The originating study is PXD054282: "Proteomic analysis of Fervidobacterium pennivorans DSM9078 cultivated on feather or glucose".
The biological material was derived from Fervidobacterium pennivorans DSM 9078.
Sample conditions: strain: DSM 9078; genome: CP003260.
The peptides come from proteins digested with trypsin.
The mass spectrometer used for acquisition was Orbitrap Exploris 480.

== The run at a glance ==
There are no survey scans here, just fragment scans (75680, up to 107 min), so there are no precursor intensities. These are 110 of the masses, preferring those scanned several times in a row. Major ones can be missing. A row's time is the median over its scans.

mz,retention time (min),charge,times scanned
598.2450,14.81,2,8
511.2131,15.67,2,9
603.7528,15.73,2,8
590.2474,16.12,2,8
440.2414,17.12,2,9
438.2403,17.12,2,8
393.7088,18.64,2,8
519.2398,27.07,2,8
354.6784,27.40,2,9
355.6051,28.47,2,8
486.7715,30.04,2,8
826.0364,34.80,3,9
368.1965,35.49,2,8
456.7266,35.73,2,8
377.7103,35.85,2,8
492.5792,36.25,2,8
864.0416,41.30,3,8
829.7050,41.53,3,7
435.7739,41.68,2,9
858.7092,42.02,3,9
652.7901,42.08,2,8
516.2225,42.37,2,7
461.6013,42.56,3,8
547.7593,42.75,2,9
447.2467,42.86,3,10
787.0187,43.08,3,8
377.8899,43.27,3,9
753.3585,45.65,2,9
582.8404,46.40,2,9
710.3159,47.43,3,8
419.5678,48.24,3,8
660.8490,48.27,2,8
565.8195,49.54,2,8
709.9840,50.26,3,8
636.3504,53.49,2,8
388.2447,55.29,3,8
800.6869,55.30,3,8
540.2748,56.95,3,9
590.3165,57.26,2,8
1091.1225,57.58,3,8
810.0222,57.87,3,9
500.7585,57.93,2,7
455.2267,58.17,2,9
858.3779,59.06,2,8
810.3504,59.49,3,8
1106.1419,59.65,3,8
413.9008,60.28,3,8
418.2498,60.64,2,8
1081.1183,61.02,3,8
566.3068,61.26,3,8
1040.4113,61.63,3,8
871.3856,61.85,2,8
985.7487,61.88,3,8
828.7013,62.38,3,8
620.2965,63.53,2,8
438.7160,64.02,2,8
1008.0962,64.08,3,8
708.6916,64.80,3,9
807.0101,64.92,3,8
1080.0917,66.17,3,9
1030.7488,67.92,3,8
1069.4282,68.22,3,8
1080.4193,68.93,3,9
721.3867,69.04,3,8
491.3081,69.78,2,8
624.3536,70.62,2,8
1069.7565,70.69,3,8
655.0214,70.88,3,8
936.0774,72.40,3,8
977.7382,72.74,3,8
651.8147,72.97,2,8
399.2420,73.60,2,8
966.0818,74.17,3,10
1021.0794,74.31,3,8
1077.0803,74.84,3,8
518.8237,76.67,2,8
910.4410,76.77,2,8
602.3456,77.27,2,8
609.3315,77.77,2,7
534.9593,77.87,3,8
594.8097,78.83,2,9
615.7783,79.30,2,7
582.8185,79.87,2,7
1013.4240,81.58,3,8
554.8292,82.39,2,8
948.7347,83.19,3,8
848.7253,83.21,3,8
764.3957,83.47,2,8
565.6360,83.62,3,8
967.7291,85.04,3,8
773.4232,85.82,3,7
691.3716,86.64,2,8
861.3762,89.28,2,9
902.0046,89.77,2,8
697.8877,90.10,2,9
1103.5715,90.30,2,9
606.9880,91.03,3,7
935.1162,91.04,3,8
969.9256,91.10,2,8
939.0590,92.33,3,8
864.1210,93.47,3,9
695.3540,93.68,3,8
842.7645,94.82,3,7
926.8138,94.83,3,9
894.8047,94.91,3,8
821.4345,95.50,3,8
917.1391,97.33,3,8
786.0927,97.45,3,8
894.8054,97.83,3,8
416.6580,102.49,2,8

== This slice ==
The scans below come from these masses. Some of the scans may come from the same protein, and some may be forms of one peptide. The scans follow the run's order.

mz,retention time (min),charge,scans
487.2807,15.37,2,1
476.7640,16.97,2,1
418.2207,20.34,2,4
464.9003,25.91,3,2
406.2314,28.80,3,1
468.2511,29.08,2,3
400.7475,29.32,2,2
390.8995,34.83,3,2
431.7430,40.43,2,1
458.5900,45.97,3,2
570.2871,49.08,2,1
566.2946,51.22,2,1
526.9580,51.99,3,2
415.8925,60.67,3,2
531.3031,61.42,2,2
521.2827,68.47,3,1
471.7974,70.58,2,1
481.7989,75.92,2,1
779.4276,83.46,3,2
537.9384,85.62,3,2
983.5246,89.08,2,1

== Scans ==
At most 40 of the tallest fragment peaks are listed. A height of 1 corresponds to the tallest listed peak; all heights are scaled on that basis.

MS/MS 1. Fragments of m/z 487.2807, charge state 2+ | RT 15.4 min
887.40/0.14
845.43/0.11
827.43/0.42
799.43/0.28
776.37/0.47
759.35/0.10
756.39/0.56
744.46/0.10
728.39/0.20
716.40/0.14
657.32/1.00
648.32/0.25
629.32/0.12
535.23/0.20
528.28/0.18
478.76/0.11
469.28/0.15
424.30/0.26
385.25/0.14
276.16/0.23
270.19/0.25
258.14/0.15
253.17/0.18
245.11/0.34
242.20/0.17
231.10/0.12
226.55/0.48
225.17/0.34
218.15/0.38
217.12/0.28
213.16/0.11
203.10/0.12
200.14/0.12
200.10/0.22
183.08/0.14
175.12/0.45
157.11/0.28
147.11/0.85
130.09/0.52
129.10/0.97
Assigned peaks: y1 = 175.12; y6 = 716.40; b7 = 799.43; y1-H2O = 157.11; prec-NH3++ = 478.76
Likeliest peptide: TRNVLQSR
Certainty: 0.25
Also possible: VLLEDGTVK, probability 0.20
The fragments do not clearly separate these candidates.
Likely interfering peptide: RLEEEVAK, 2+, precursor 487.27. Ions: y1 = 147.11; y2 = 218.15; b2 = 270.19; b4 = 528.28; b5 = 657.32; b6 = 756.39; b7 = 827.43

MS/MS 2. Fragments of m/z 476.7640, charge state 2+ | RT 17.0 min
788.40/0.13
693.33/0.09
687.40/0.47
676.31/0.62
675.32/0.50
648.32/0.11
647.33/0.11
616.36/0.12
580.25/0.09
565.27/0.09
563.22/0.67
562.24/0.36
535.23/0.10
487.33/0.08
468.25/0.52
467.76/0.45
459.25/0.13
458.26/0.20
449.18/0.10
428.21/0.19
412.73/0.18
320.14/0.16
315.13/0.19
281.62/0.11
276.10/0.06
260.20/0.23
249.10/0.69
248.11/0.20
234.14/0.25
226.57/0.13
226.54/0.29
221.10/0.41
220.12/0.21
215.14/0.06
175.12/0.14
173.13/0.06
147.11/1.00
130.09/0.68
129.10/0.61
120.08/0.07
Assigned peaks: y1 = 147.11; y2 = 260.20; y4 = 487.33; y5 = 616.36; y6 = 687.40; y7++ = 412.73; b5 = 580.25; b6 = 693.33; y1-H2O = 129.10; y1-NH3 = 130.09; b2-H2O = 248.11; b2-NH3 = 249.10; b3-NH3 = 320.14; b4-NH3 = 449.18; b5-H2O = 562.24; b5-NH3 = 563.22; b5-H2O++ = 281.62; b6-H2O = 675.32; b6-NH3 = 676.31; b7-H2O = 788.40; prec-H2O++ = 467.76; prec-NH3++ = 468.25; int(AEN) = 315.13; int(AENL) = 428.21
Likeliest peptide: QHAENLIK
Certainty: 0.99

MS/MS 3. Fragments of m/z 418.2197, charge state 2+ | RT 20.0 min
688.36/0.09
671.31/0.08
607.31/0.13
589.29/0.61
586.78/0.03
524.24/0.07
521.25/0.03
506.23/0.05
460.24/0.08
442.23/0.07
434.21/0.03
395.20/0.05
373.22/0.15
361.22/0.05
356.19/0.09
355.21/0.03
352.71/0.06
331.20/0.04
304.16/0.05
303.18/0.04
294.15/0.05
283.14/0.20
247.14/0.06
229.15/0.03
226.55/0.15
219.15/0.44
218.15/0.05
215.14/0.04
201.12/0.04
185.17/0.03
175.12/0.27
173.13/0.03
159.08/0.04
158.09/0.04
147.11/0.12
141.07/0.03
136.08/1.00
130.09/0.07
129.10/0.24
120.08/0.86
Assigned peaks: y1 = 175.12; y3 = 373.22; y5 = 589.29; y6 = 688.36; b2 = 247.14; y1-NH3 = 158.09; y3-H2O = 355.21; y3-NH3 = 356.19; a2 = 219.15; imm(F) = 120.08
Likeliest peptide: FVSEPTR
Certainty: 0.95

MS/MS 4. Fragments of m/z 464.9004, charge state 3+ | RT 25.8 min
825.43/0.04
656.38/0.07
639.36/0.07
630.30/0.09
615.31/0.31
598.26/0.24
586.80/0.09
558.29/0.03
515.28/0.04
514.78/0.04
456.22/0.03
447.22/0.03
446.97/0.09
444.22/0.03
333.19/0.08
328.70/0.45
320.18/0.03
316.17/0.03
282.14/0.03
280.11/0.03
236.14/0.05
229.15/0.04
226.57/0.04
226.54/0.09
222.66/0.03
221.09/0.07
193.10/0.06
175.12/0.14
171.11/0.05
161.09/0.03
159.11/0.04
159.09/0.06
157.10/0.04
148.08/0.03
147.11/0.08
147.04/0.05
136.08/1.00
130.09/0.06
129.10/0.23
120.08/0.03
Assigned peaks: y1 = 175.12; y3++ = 222.66; y5 = 656.38; y5++ = 328.70; y9++ = 514.78; y10++ = 558.29; y11++ = 586.80; y12++ = 615.31; b2 = 221.09; y5-NH3 = 639.36; y5-NH3++ = 320.18; y7-NH3 = 825.43; a2 = 193.10; int(VA) = 171.11; imm(Y) = 136.08; y9++ M+1 = 515.28
Likeliest peptide: YGGSSVADPDRIR
Certainty: 0.99

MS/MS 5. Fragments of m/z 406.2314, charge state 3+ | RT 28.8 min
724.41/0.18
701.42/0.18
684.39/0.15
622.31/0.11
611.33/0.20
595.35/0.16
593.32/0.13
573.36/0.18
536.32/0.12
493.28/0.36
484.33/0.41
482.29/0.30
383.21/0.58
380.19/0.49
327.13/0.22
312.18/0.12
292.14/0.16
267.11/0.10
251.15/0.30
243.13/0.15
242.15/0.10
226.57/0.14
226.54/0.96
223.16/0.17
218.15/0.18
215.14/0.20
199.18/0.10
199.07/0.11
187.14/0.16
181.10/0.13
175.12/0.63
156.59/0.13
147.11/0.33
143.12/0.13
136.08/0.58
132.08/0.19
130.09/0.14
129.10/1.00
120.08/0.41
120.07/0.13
Assigned peaks: y1 = 175.12; y2 = 312.18; y2++ = 156.59; y3 = 383.21; y4 = 482.29; y5 = 611.33; y6 = 724.41; b2 = 251.15; b3 = 380.19; b4 = 493.28; y5-H2O = 593.32; a2 = 223.16
Likeliest peptide: LHEILEVAHR
Certainty: 0.99

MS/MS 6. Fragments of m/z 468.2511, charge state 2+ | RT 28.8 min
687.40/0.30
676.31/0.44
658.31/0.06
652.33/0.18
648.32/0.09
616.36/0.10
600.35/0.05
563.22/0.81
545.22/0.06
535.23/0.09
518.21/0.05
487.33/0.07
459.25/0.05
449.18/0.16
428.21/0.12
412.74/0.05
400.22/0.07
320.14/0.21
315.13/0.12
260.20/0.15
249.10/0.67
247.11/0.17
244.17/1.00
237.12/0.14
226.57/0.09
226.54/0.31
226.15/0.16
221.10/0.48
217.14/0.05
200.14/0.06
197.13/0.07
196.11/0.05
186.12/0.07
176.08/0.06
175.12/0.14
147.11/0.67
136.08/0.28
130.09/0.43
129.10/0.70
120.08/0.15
Against scan 2, the neutral mass is about 17.03 Da lighter. The peaks in common include that scan's y1, y2, y4, y5, y6 and y7++. Shifted by that mass: that scan's b5 to 563.22, b6 to 676.31.
Assigned peaks: y1 = 147.11; y2 = 260.20; y4 = 487.33; y4++ = 244.17; y5 = 616.36; y6 = 687.40; y7++ = 412.74; b2 = 249.10; b3 = 320.14; b4 = 449.18; b5 = 563.22; b6 = 676.31; y1-H2O = 129.10; y1-NH3 = 130.09; b5-H2O = 545.22; a2 = 221.10; prec-H2O++ = 459.25; int(AEN) = 315.13; int(AENL) = 428.21
Likeliest peptide: (pyro)-QHAENLIK
Certainty: 0.99

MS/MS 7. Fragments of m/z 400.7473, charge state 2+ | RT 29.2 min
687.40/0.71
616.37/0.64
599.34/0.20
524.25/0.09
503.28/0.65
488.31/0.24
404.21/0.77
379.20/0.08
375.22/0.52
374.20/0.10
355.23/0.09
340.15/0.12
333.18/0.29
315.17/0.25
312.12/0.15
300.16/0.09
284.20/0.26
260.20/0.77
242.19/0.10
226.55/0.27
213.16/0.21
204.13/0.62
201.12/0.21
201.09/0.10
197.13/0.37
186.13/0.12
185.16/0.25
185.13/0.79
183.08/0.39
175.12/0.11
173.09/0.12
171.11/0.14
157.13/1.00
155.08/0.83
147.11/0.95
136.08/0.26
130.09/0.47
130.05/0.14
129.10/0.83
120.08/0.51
Assigned peaks: y1 = 147.11; y2 = 204.13; y3 = 333.18; y4 = 404.21; y5 = 503.28; y6 = 616.37; y7 = 687.40; b2 = 185.13; y1-H2O = 129.10; y1-NH3 = 130.09; y2-H2O = 186.13; y3-H2O = 315.17; y6-NH3 = 599.34; a2 = 157.13; int(VA) = 171.11; int(AE-CO) = 173.09; int(AE-H2O) = 183.08; int(AE) = 201.09; int(IV) = 213.16; int(AIV) = 284.20; int(VAE) = 300.16; int(AIVA) = 355.23
Likeliest peptide: IAIVAEGK
Certainty: 0.99

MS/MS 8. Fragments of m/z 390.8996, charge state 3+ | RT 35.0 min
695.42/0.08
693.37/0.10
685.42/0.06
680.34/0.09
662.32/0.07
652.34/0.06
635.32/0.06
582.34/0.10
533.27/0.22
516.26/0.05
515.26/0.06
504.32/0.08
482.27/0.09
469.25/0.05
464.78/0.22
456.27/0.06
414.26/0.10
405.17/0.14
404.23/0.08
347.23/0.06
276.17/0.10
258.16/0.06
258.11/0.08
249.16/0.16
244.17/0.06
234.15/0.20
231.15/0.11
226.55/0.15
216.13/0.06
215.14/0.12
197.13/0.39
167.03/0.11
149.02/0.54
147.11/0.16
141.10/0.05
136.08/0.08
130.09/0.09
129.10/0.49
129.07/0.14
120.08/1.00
Assigned peaks: y1 = 147.11; y2 = 234.15; y3 = 347.23; y7++ = 414.26; y8++ = 464.78; y1-H2O = 129.10; y1-NH3 = 130.09; y2-H2O = 216.13; y8-NH3++ = 456.27; b4-H2O = 482.27; b6-H2O = 693.37; a2 = 215.14; int(TRPN) = 469.25
Likeliest peptide: EITRPNLLSK
Certainty: 0.99

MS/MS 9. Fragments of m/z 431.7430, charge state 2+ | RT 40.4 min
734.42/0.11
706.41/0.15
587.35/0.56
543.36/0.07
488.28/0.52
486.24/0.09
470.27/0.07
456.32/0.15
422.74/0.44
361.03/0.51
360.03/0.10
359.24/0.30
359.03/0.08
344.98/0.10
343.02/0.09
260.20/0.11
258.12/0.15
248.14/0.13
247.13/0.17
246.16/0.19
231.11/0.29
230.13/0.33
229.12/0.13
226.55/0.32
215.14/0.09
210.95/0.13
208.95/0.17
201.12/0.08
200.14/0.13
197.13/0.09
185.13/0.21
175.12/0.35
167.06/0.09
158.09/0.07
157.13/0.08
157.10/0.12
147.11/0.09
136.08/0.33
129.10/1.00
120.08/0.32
Assigned peaks: y1 = 175.12; y2 = 246.16; y3 = 359.24; y4 = 488.28; y5 = 587.35; y6 = 734.42; y1-NH3 = 158.09; y4-H2O = 470.27; b2-H2O = 258.12; b4-H2O = 486.24; a2 = 248.14; prec-H2O++ = 422.74; imm(F) = 120.08
Likeliest peptide: QFVEIAR
Certainty: 0.99

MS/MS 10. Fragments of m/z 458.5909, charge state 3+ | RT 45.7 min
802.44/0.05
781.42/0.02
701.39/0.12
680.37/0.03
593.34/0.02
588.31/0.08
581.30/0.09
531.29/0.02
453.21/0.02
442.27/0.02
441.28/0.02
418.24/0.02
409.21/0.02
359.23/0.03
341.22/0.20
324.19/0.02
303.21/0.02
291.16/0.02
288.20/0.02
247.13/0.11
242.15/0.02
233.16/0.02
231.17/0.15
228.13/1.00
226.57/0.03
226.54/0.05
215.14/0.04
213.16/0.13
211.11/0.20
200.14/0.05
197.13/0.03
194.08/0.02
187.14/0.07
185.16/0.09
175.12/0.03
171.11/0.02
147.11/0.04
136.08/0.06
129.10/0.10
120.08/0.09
Assigned peaks: y1 = 147.11; y2 = 303.21; y3 = 418.24; y4 = 581.30; y4++ = 291.16; y5 = 680.37; y6 = 781.42; b5 = 593.34; y1-H2O = 129.10; imm(F) = 120.08; imm(Y) = 136.08
Likeliest peptide: KFLGFTVYDRK
Certainty: 0.90

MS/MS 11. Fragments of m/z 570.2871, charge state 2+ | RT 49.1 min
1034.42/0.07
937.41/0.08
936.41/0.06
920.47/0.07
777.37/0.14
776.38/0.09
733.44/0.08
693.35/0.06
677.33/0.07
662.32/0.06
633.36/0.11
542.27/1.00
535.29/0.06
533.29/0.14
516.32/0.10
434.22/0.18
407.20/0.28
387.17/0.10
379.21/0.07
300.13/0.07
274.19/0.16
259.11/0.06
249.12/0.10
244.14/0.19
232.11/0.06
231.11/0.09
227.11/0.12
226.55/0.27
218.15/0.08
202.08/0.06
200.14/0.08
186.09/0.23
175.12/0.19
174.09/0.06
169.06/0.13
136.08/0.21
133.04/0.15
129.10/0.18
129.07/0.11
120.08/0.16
Assigned peaks: no ion series assigned
Likeliest peptide: unassigned

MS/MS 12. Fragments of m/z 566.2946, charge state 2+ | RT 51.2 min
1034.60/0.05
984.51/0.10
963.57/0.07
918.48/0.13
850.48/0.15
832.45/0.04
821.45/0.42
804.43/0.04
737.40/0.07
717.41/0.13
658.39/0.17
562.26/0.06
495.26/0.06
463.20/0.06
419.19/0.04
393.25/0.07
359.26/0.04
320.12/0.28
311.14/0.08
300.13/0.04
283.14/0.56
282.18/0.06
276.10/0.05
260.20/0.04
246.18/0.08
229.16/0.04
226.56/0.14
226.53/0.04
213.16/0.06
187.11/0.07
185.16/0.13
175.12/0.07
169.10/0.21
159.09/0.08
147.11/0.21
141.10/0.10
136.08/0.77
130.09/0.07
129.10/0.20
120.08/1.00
Assigned peaks: y1 = 147.11; y2 = 260.20; y3 = 359.26; y6 = 658.39; y7 = 821.45; y8 = 984.51; b2 = 311.14; y1-H2O = 129.10; y1-NH3 = 130.09; y7-NH3 = 804.43; a2 = 283.14; int(VL-CO) = 185.16; int(VL) = 213.16; int(GNQ) = 300.13; int(YGNQ) = 463.20; imm(F) = 120.08; imm(Y) = 136.08
Likeliest peptide: FYYGNQVLK
Certainty: 0.99

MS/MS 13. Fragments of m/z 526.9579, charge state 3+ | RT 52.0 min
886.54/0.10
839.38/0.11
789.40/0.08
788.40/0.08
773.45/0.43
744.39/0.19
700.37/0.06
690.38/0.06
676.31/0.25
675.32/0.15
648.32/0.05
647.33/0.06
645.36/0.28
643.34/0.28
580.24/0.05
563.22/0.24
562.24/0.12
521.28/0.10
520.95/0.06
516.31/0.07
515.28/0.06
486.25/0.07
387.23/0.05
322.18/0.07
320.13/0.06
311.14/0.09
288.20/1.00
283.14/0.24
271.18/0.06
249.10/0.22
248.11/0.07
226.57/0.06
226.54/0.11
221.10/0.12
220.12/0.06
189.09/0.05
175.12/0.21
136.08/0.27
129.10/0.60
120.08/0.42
Compared with scan 2, the neutral mass is about 626.34 Da heavier. Recurring here: that scan's b5. Moved by the same mass: scan 2's y1 to 773.45 (y6 here), y2 to 886.54 (y7 here).
Assigned peaks: y1 = 175.12; y2 = 288.20; y4 = 516.31; y5 = 645.36; y6 = 773.45; y6++ = 387.23; y7 = 886.54; b5 = 580.24; y2-NH3 = 271.18; b2-H2O = 248.11; b2-NH3 = 249.10; b3-NH3 = 320.13; b5-H2O = 562.24; b5-NH3 = 563.22; b6-H2O = 675.32; b6-NH3 = 676.31; b7-H2O = 788.40; prec-H2O+++ = 520.95; prec-NH3+++ = 521.28; int(KELD) = 486.25; b7-H2O M+1 = 789.40
Likeliest peptide: QHAENLIKELDIR
Certainty: 0.99

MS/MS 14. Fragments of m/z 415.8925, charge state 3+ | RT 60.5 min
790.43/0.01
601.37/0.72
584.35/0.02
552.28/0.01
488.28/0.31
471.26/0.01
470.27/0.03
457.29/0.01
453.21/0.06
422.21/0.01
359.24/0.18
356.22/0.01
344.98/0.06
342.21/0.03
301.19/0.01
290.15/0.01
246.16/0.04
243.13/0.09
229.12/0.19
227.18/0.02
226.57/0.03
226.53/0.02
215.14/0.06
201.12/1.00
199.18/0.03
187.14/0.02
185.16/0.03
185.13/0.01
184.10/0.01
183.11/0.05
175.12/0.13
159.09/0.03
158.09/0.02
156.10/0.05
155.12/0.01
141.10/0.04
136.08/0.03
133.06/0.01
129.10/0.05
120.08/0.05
Against scan 10, this peptide measures about 128.10 Da lighter. Moved by the same mass: scan 10's y2 to 175.12 (y1 here), y3 to 290.15 (y2 here), y4 to 453.21 (y3 here), y5 to 552.28 (y4 here).
Assigned peaks: y1 = 175.12; y2 = 290.15; y3 = 453.21; y4 = 552.28; y1-NH3 = 158.09; imm(F) = 120.08; imm(Y) = 136.08
Likeliest peptide: KFLGFTVYDR
Certainty: 0.90

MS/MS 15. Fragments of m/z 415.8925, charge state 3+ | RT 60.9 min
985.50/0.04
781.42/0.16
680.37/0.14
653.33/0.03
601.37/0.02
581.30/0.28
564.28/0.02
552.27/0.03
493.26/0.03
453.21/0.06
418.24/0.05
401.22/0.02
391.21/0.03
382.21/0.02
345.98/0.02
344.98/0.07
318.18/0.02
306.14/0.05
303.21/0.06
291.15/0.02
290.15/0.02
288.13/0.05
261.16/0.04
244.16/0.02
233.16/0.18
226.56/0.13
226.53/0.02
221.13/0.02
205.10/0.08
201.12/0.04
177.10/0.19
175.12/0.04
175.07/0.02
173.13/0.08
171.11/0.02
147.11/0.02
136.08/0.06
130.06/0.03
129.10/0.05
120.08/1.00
Relative to scan 10, this peptide measures about 128.10 Da lighter. The peaks in common include scan 10's y1, y2, y3, y4, y4++, y5 and y6.
Assigned peaks: y1 = 147.11; y2 = 303.21; y3 = 418.24; y4 = 581.30; y4++ = 291.15; y5 = 680.37; y6 = 781.42; y6++ = 391.21; y8 = 985.50; y8++ = 493.26; b2 = 261.16; b3 = 318.18; y1-H2O = 129.10; y3-NH3 = 401.22; y4-NH3 = 564.28; y6-H2O++ = 382.21; a2 = 233.16; int(LG) = 171.11; int(TV-CO) = 173.13; int(GF-CO) = 177.10; int(TV) = 201.12; int(GF) = 205.10; int(GFT-H2O) = 288.13; int(GFT) = 306.14; imm(F) = 120.08; imm(Y) = 136.08
Likeliest peptide: FLGFTVYDRK
Certainty: 0.99

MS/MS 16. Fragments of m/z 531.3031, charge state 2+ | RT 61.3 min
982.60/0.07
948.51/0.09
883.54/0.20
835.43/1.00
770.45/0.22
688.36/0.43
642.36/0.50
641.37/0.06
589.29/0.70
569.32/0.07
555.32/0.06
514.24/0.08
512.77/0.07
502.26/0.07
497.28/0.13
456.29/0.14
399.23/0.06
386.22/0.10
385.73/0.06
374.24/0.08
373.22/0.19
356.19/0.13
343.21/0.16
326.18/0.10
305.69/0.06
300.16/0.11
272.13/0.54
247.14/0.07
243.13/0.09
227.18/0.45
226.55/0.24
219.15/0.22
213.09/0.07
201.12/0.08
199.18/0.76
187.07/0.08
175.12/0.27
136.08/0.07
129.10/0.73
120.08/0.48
Compared with scan 3, the neutral mass is about 226.17 Da heavier. Recurring here: scan 3's y1, y3, y5 and y6.
Assigned peaks: y1 = 175.12; y3 = 373.22; y4 = 502.26; y5 = 589.29; y6 = 688.36; y7 = 835.43; y8 = 948.51; b2 = 227.18; b3 = 374.24; y3-NH3 = 356.19; a2 = 199.18; int(FV-CO) = 219.15; int(FV) = 247.14; imm(F) = 120.08
Likeliest peptide: LLFVSEPTR
Certainty: 0.99

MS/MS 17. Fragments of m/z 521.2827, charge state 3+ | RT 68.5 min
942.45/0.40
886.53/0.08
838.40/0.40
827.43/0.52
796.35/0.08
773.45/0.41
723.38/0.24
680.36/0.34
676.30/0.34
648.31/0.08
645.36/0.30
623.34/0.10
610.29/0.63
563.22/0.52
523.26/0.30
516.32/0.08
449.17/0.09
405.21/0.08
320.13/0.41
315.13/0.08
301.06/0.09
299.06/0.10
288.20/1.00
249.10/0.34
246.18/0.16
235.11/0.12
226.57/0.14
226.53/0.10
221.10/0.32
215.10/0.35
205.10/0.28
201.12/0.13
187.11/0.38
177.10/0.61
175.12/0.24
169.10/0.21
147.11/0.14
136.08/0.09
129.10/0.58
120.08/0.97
Against scan 13, the neutral mass is about 17.03 Da lighter. Recurring here: scan 13's y1, y2, y4, y5, y6 and y7. Shifted by that mass: scan 13's b5 to 563.22.
Assigned peaks: y1 = 175.12; y2 = 288.20; y4 = 516.32; y5 = 645.36; y6 = 773.45; y7 = 886.53; b2 = 249.10; b4 = 449.17; b5 = 563.22; b6 = 676.30; a2 = 221.10; a6 = 648.31; int(AEN) = 315.13
Likeliest peptide: (pyro)-QHAENLIKELDIR
Certainty: 0.99

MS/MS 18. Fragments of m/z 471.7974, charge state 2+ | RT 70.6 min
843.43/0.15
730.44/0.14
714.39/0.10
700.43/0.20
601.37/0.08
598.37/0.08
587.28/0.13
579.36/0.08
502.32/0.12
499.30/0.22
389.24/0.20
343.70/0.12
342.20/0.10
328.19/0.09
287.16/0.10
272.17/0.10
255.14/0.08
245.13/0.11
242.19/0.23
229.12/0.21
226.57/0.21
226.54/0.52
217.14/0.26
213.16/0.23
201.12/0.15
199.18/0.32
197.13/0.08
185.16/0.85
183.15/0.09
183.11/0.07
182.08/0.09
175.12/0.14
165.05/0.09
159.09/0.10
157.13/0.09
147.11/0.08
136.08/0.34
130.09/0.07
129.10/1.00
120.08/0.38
Assigned peaks: y1 = 147.11; y3 = 389.24; y4 = 502.32; b2 = 229.12; b3 = 342.20; y1-H2O = 129.10; y1-NH3 = 130.09; a2 = 201.12
Likeliest peptide: DLLVLLEK
Certainty: 0.90

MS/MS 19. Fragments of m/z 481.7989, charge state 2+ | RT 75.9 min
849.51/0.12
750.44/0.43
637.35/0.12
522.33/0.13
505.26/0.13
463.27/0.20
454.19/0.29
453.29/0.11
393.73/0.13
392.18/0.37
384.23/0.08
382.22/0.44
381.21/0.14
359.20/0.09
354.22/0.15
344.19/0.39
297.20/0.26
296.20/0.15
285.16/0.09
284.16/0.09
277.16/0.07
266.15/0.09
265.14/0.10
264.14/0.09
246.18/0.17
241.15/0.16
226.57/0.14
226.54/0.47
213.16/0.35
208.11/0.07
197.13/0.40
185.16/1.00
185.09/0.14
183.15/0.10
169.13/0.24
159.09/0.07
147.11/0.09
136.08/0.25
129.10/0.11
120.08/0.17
Assigned peaks: y1 = 147.11; y2 = 246.18; y4 = 522.33; y5 = 637.35; y6 = 750.44; y7 = 849.51; b2 = 213.16; y1-H2O = 129.10; a2 = 185.16; int(LDY) = 392.18; int(LDYL) = 505.26; imm(Y) = 136.08
Likeliest peptide: LVLDYLVK
Certainty: 0.99

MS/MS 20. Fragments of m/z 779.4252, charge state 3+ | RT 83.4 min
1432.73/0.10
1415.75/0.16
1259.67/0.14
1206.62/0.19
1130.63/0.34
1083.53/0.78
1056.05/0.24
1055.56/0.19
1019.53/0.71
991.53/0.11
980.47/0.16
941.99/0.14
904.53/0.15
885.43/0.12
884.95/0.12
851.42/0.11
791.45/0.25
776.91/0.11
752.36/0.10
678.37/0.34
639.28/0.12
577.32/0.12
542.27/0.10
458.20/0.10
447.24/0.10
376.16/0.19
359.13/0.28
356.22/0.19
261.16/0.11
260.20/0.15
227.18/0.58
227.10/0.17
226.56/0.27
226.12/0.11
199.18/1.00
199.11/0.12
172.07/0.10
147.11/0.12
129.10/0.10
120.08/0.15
Assigned peaks: y1 = 147.11; y2 = 260.20; y5 = 577.32; y6 = 678.37; y7 = 791.45; y8 = 904.53; y10 = 1130.63; y11 = 1259.67; y13 = 1415.75; y14++ = 776.91; y16++ = 884.95; y19++ = 1055.56; b2 = 227.18; b3 = 356.22; b11 = 1206.62; b13 = 1432.73; y1-H2O = 129.10; a2 = 199.18; int(EP-CO) = 199.11; int(EP) = 227.10
Likeliest peptide: LLEVLSEHGVEPELITTSEIK
Certainty: 0.99

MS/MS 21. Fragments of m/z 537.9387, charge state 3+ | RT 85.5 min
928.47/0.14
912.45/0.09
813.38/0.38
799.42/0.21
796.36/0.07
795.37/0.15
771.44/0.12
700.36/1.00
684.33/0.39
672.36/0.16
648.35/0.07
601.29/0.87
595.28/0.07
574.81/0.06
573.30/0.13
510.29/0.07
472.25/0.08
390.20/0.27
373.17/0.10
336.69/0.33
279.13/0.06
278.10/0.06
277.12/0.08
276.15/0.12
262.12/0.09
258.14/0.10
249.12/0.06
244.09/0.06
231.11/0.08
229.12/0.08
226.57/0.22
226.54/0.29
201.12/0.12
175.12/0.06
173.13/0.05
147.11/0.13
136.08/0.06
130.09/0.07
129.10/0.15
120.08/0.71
Assigned peaks: y1 = 147.11; y2 = 276.15; y3 = 390.20; y5 = 684.33; y6 = 813.38; y7 = 912.45; b2 = 201.12; b4 = 472.25; b5 = 601.29; b6 = 700.36; b7 = 799.42; b8 = 928.47; y1-H2O = 129.10; y1-NH3 = 130.09; y2-H2O = 258.14; y3-NH3 = 373.17; y6-H2O = 795.37; a2 = 173.13; a5 = 573.30; a6 = 672.36; a7 = 771.44; int(EV) = 229.12; int(NE) = 244.09; int(EF-CO) = 249.12; int(FN) = 262.12; int(EF) = 277.12; imm(F) = 120.08
Likeliest peptide: SLRDEVVEFFNEK
Certainty: 0.99

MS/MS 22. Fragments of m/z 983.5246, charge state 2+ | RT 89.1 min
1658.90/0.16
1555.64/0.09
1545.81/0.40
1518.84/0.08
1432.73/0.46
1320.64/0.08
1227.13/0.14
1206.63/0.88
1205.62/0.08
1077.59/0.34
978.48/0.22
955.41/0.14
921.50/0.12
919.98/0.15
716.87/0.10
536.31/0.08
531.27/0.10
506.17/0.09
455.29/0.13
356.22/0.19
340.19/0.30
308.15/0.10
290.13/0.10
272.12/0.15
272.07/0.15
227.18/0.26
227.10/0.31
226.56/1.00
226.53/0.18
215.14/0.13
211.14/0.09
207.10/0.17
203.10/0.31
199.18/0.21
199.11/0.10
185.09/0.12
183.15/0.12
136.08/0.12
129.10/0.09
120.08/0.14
Compared with scan 20, the neutral mass is about 370.22 Da lighter. Shared peaks include scan 20's b2, b3, b11 and b13. Moved by the same mass: that scan's y5 to 207.10 (y2 here), y6 to 308.15 (y3 here).
Assigned peaks: y2 = 207.10; y3 = 308.15; b2 = 227.18; b3 = 356.22; b4 = 455.29; b8 = 921.50; b10 = 1077.59; b11 = 1206.63; b13 = 1432.73; b13++ = 716.87; b14 = 1545.81; b15 = 1658.90; y3-H2O = 290.13; a2 = 199.18; int(TT-H2O) = 185.09; int(EP-CO) = 199.11; int(TT) = 203.10; int(IT) = 215.14; int(EP) = 227.10; int(PEL) = 340.19
Likeliest peptide: LLEVLSEHGVEPELITTS
Certainty: 0.99

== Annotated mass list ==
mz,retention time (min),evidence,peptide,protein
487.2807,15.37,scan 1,TRNVLQSR (only a guess),"Aspartokinase (H9UAB2), if the peptide is right"
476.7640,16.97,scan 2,QHAENLIK,"Monosaccharide ABC transporter ATP-binding protein, CUT2 family (H9UE06)"
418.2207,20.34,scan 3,FVSEPTR,"Monosaccharide ABC transporter ATP-binding protein, CUT2 family (H9UE06)"
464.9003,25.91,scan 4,YGGSSVADPDRIR,Aspartokinase (H9UAB2)
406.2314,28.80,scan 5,LHEILEVAHR,"Monosaccharide ABC transporter ATP-binding protein, CUT2 family (H9UE06)"
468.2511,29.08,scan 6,(pyro)-QHAENLIK,"Monosaccharide ABC transporter ATP-binding protein, CUT2 family (H9UE06)"
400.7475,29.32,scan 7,IAIVAEGK,"Monosaccharide ABC transporter ATP-binding protein, CUT2 family (H9UE06)"
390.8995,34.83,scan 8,EITRPNLLSK,"Monosaccharide ABC transporter ATP-binding protein, CUT2 family (H9UE06)"
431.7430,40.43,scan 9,QFVEIAR,"Monosaccharide ABC transporter ATP-binding protein, CUT2 family (H9UE06)"
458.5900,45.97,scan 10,KFLGFTVYDRK,"Monosaccharide ABC transporter ATP-binding protein, CUT2 family (H9UE06)"
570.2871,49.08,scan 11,unlabelled,-
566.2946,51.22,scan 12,FYYGNQVLK,"Monosaccharide ABC transporter ATP-binding protein, CUT2 family (H9UE06)"
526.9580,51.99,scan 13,QHAENLIKELDIR,"Monosaccharide ABC transporter ATP-binding protein, CUT2 family (H9UE06)"
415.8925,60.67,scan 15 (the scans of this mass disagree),FLGFTVYDRK,"Monosaccharide ABC transporter ATP-binding protein, CUT2 family (H9UE06)"
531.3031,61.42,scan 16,LLFVSEPTR,"Monosaccharide ABC transporter ATP-binding protein, CUT2 family (H9UE06)"
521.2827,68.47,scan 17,(pyro)-QHAENLIKELDIR,"Monosaccharide ABC transporter ATP-binding protein, CUT2 family (H9UE06)"
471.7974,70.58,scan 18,DLLVLLEK,rsfS
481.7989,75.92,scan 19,LVLDYLVK,"Monosaccharide ABC transporter ATP-binding protein, CUT2 family (H9UE06)"
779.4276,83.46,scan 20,LLEVLSEHGVEPELITTSEIK,Aspartokinase (H9UAB2)
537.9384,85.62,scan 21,SLRDEVVEFFNEK,rsfS
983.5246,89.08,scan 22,LLEVLSEHGVEPELITTS,Aspartokinase (H9UAB2)

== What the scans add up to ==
- Scans 2, 3, 5, 6, 7, 8, 9, 10, 12, 13, 14, 15, 16, 17 and 19: 13 peptides of Monosaccharide ABC transporter ATP-binding protein, CUT2 family (Ferpe_1691, H9UE06). These scans cover residues 13-21, 110-119, 167-173, 221-230, 391-401, 405-417, 448-456, 465-472 and 498-505 of its 534 residues.
- Scans 4, 20 and 22: 3 peptides of Aspartokinase (Ferpe_0314, H9UAB2). These scans cover residues 15-27 and 364-384 of its 407 residues. Scan 1 may belong here too.
- Scans 18 and 21: 2 peptides of Ribosomal silencing factor RsfS (rsfS, H9UBI3). These scans cover residues 15-22 and 56-68 of its 118 residues.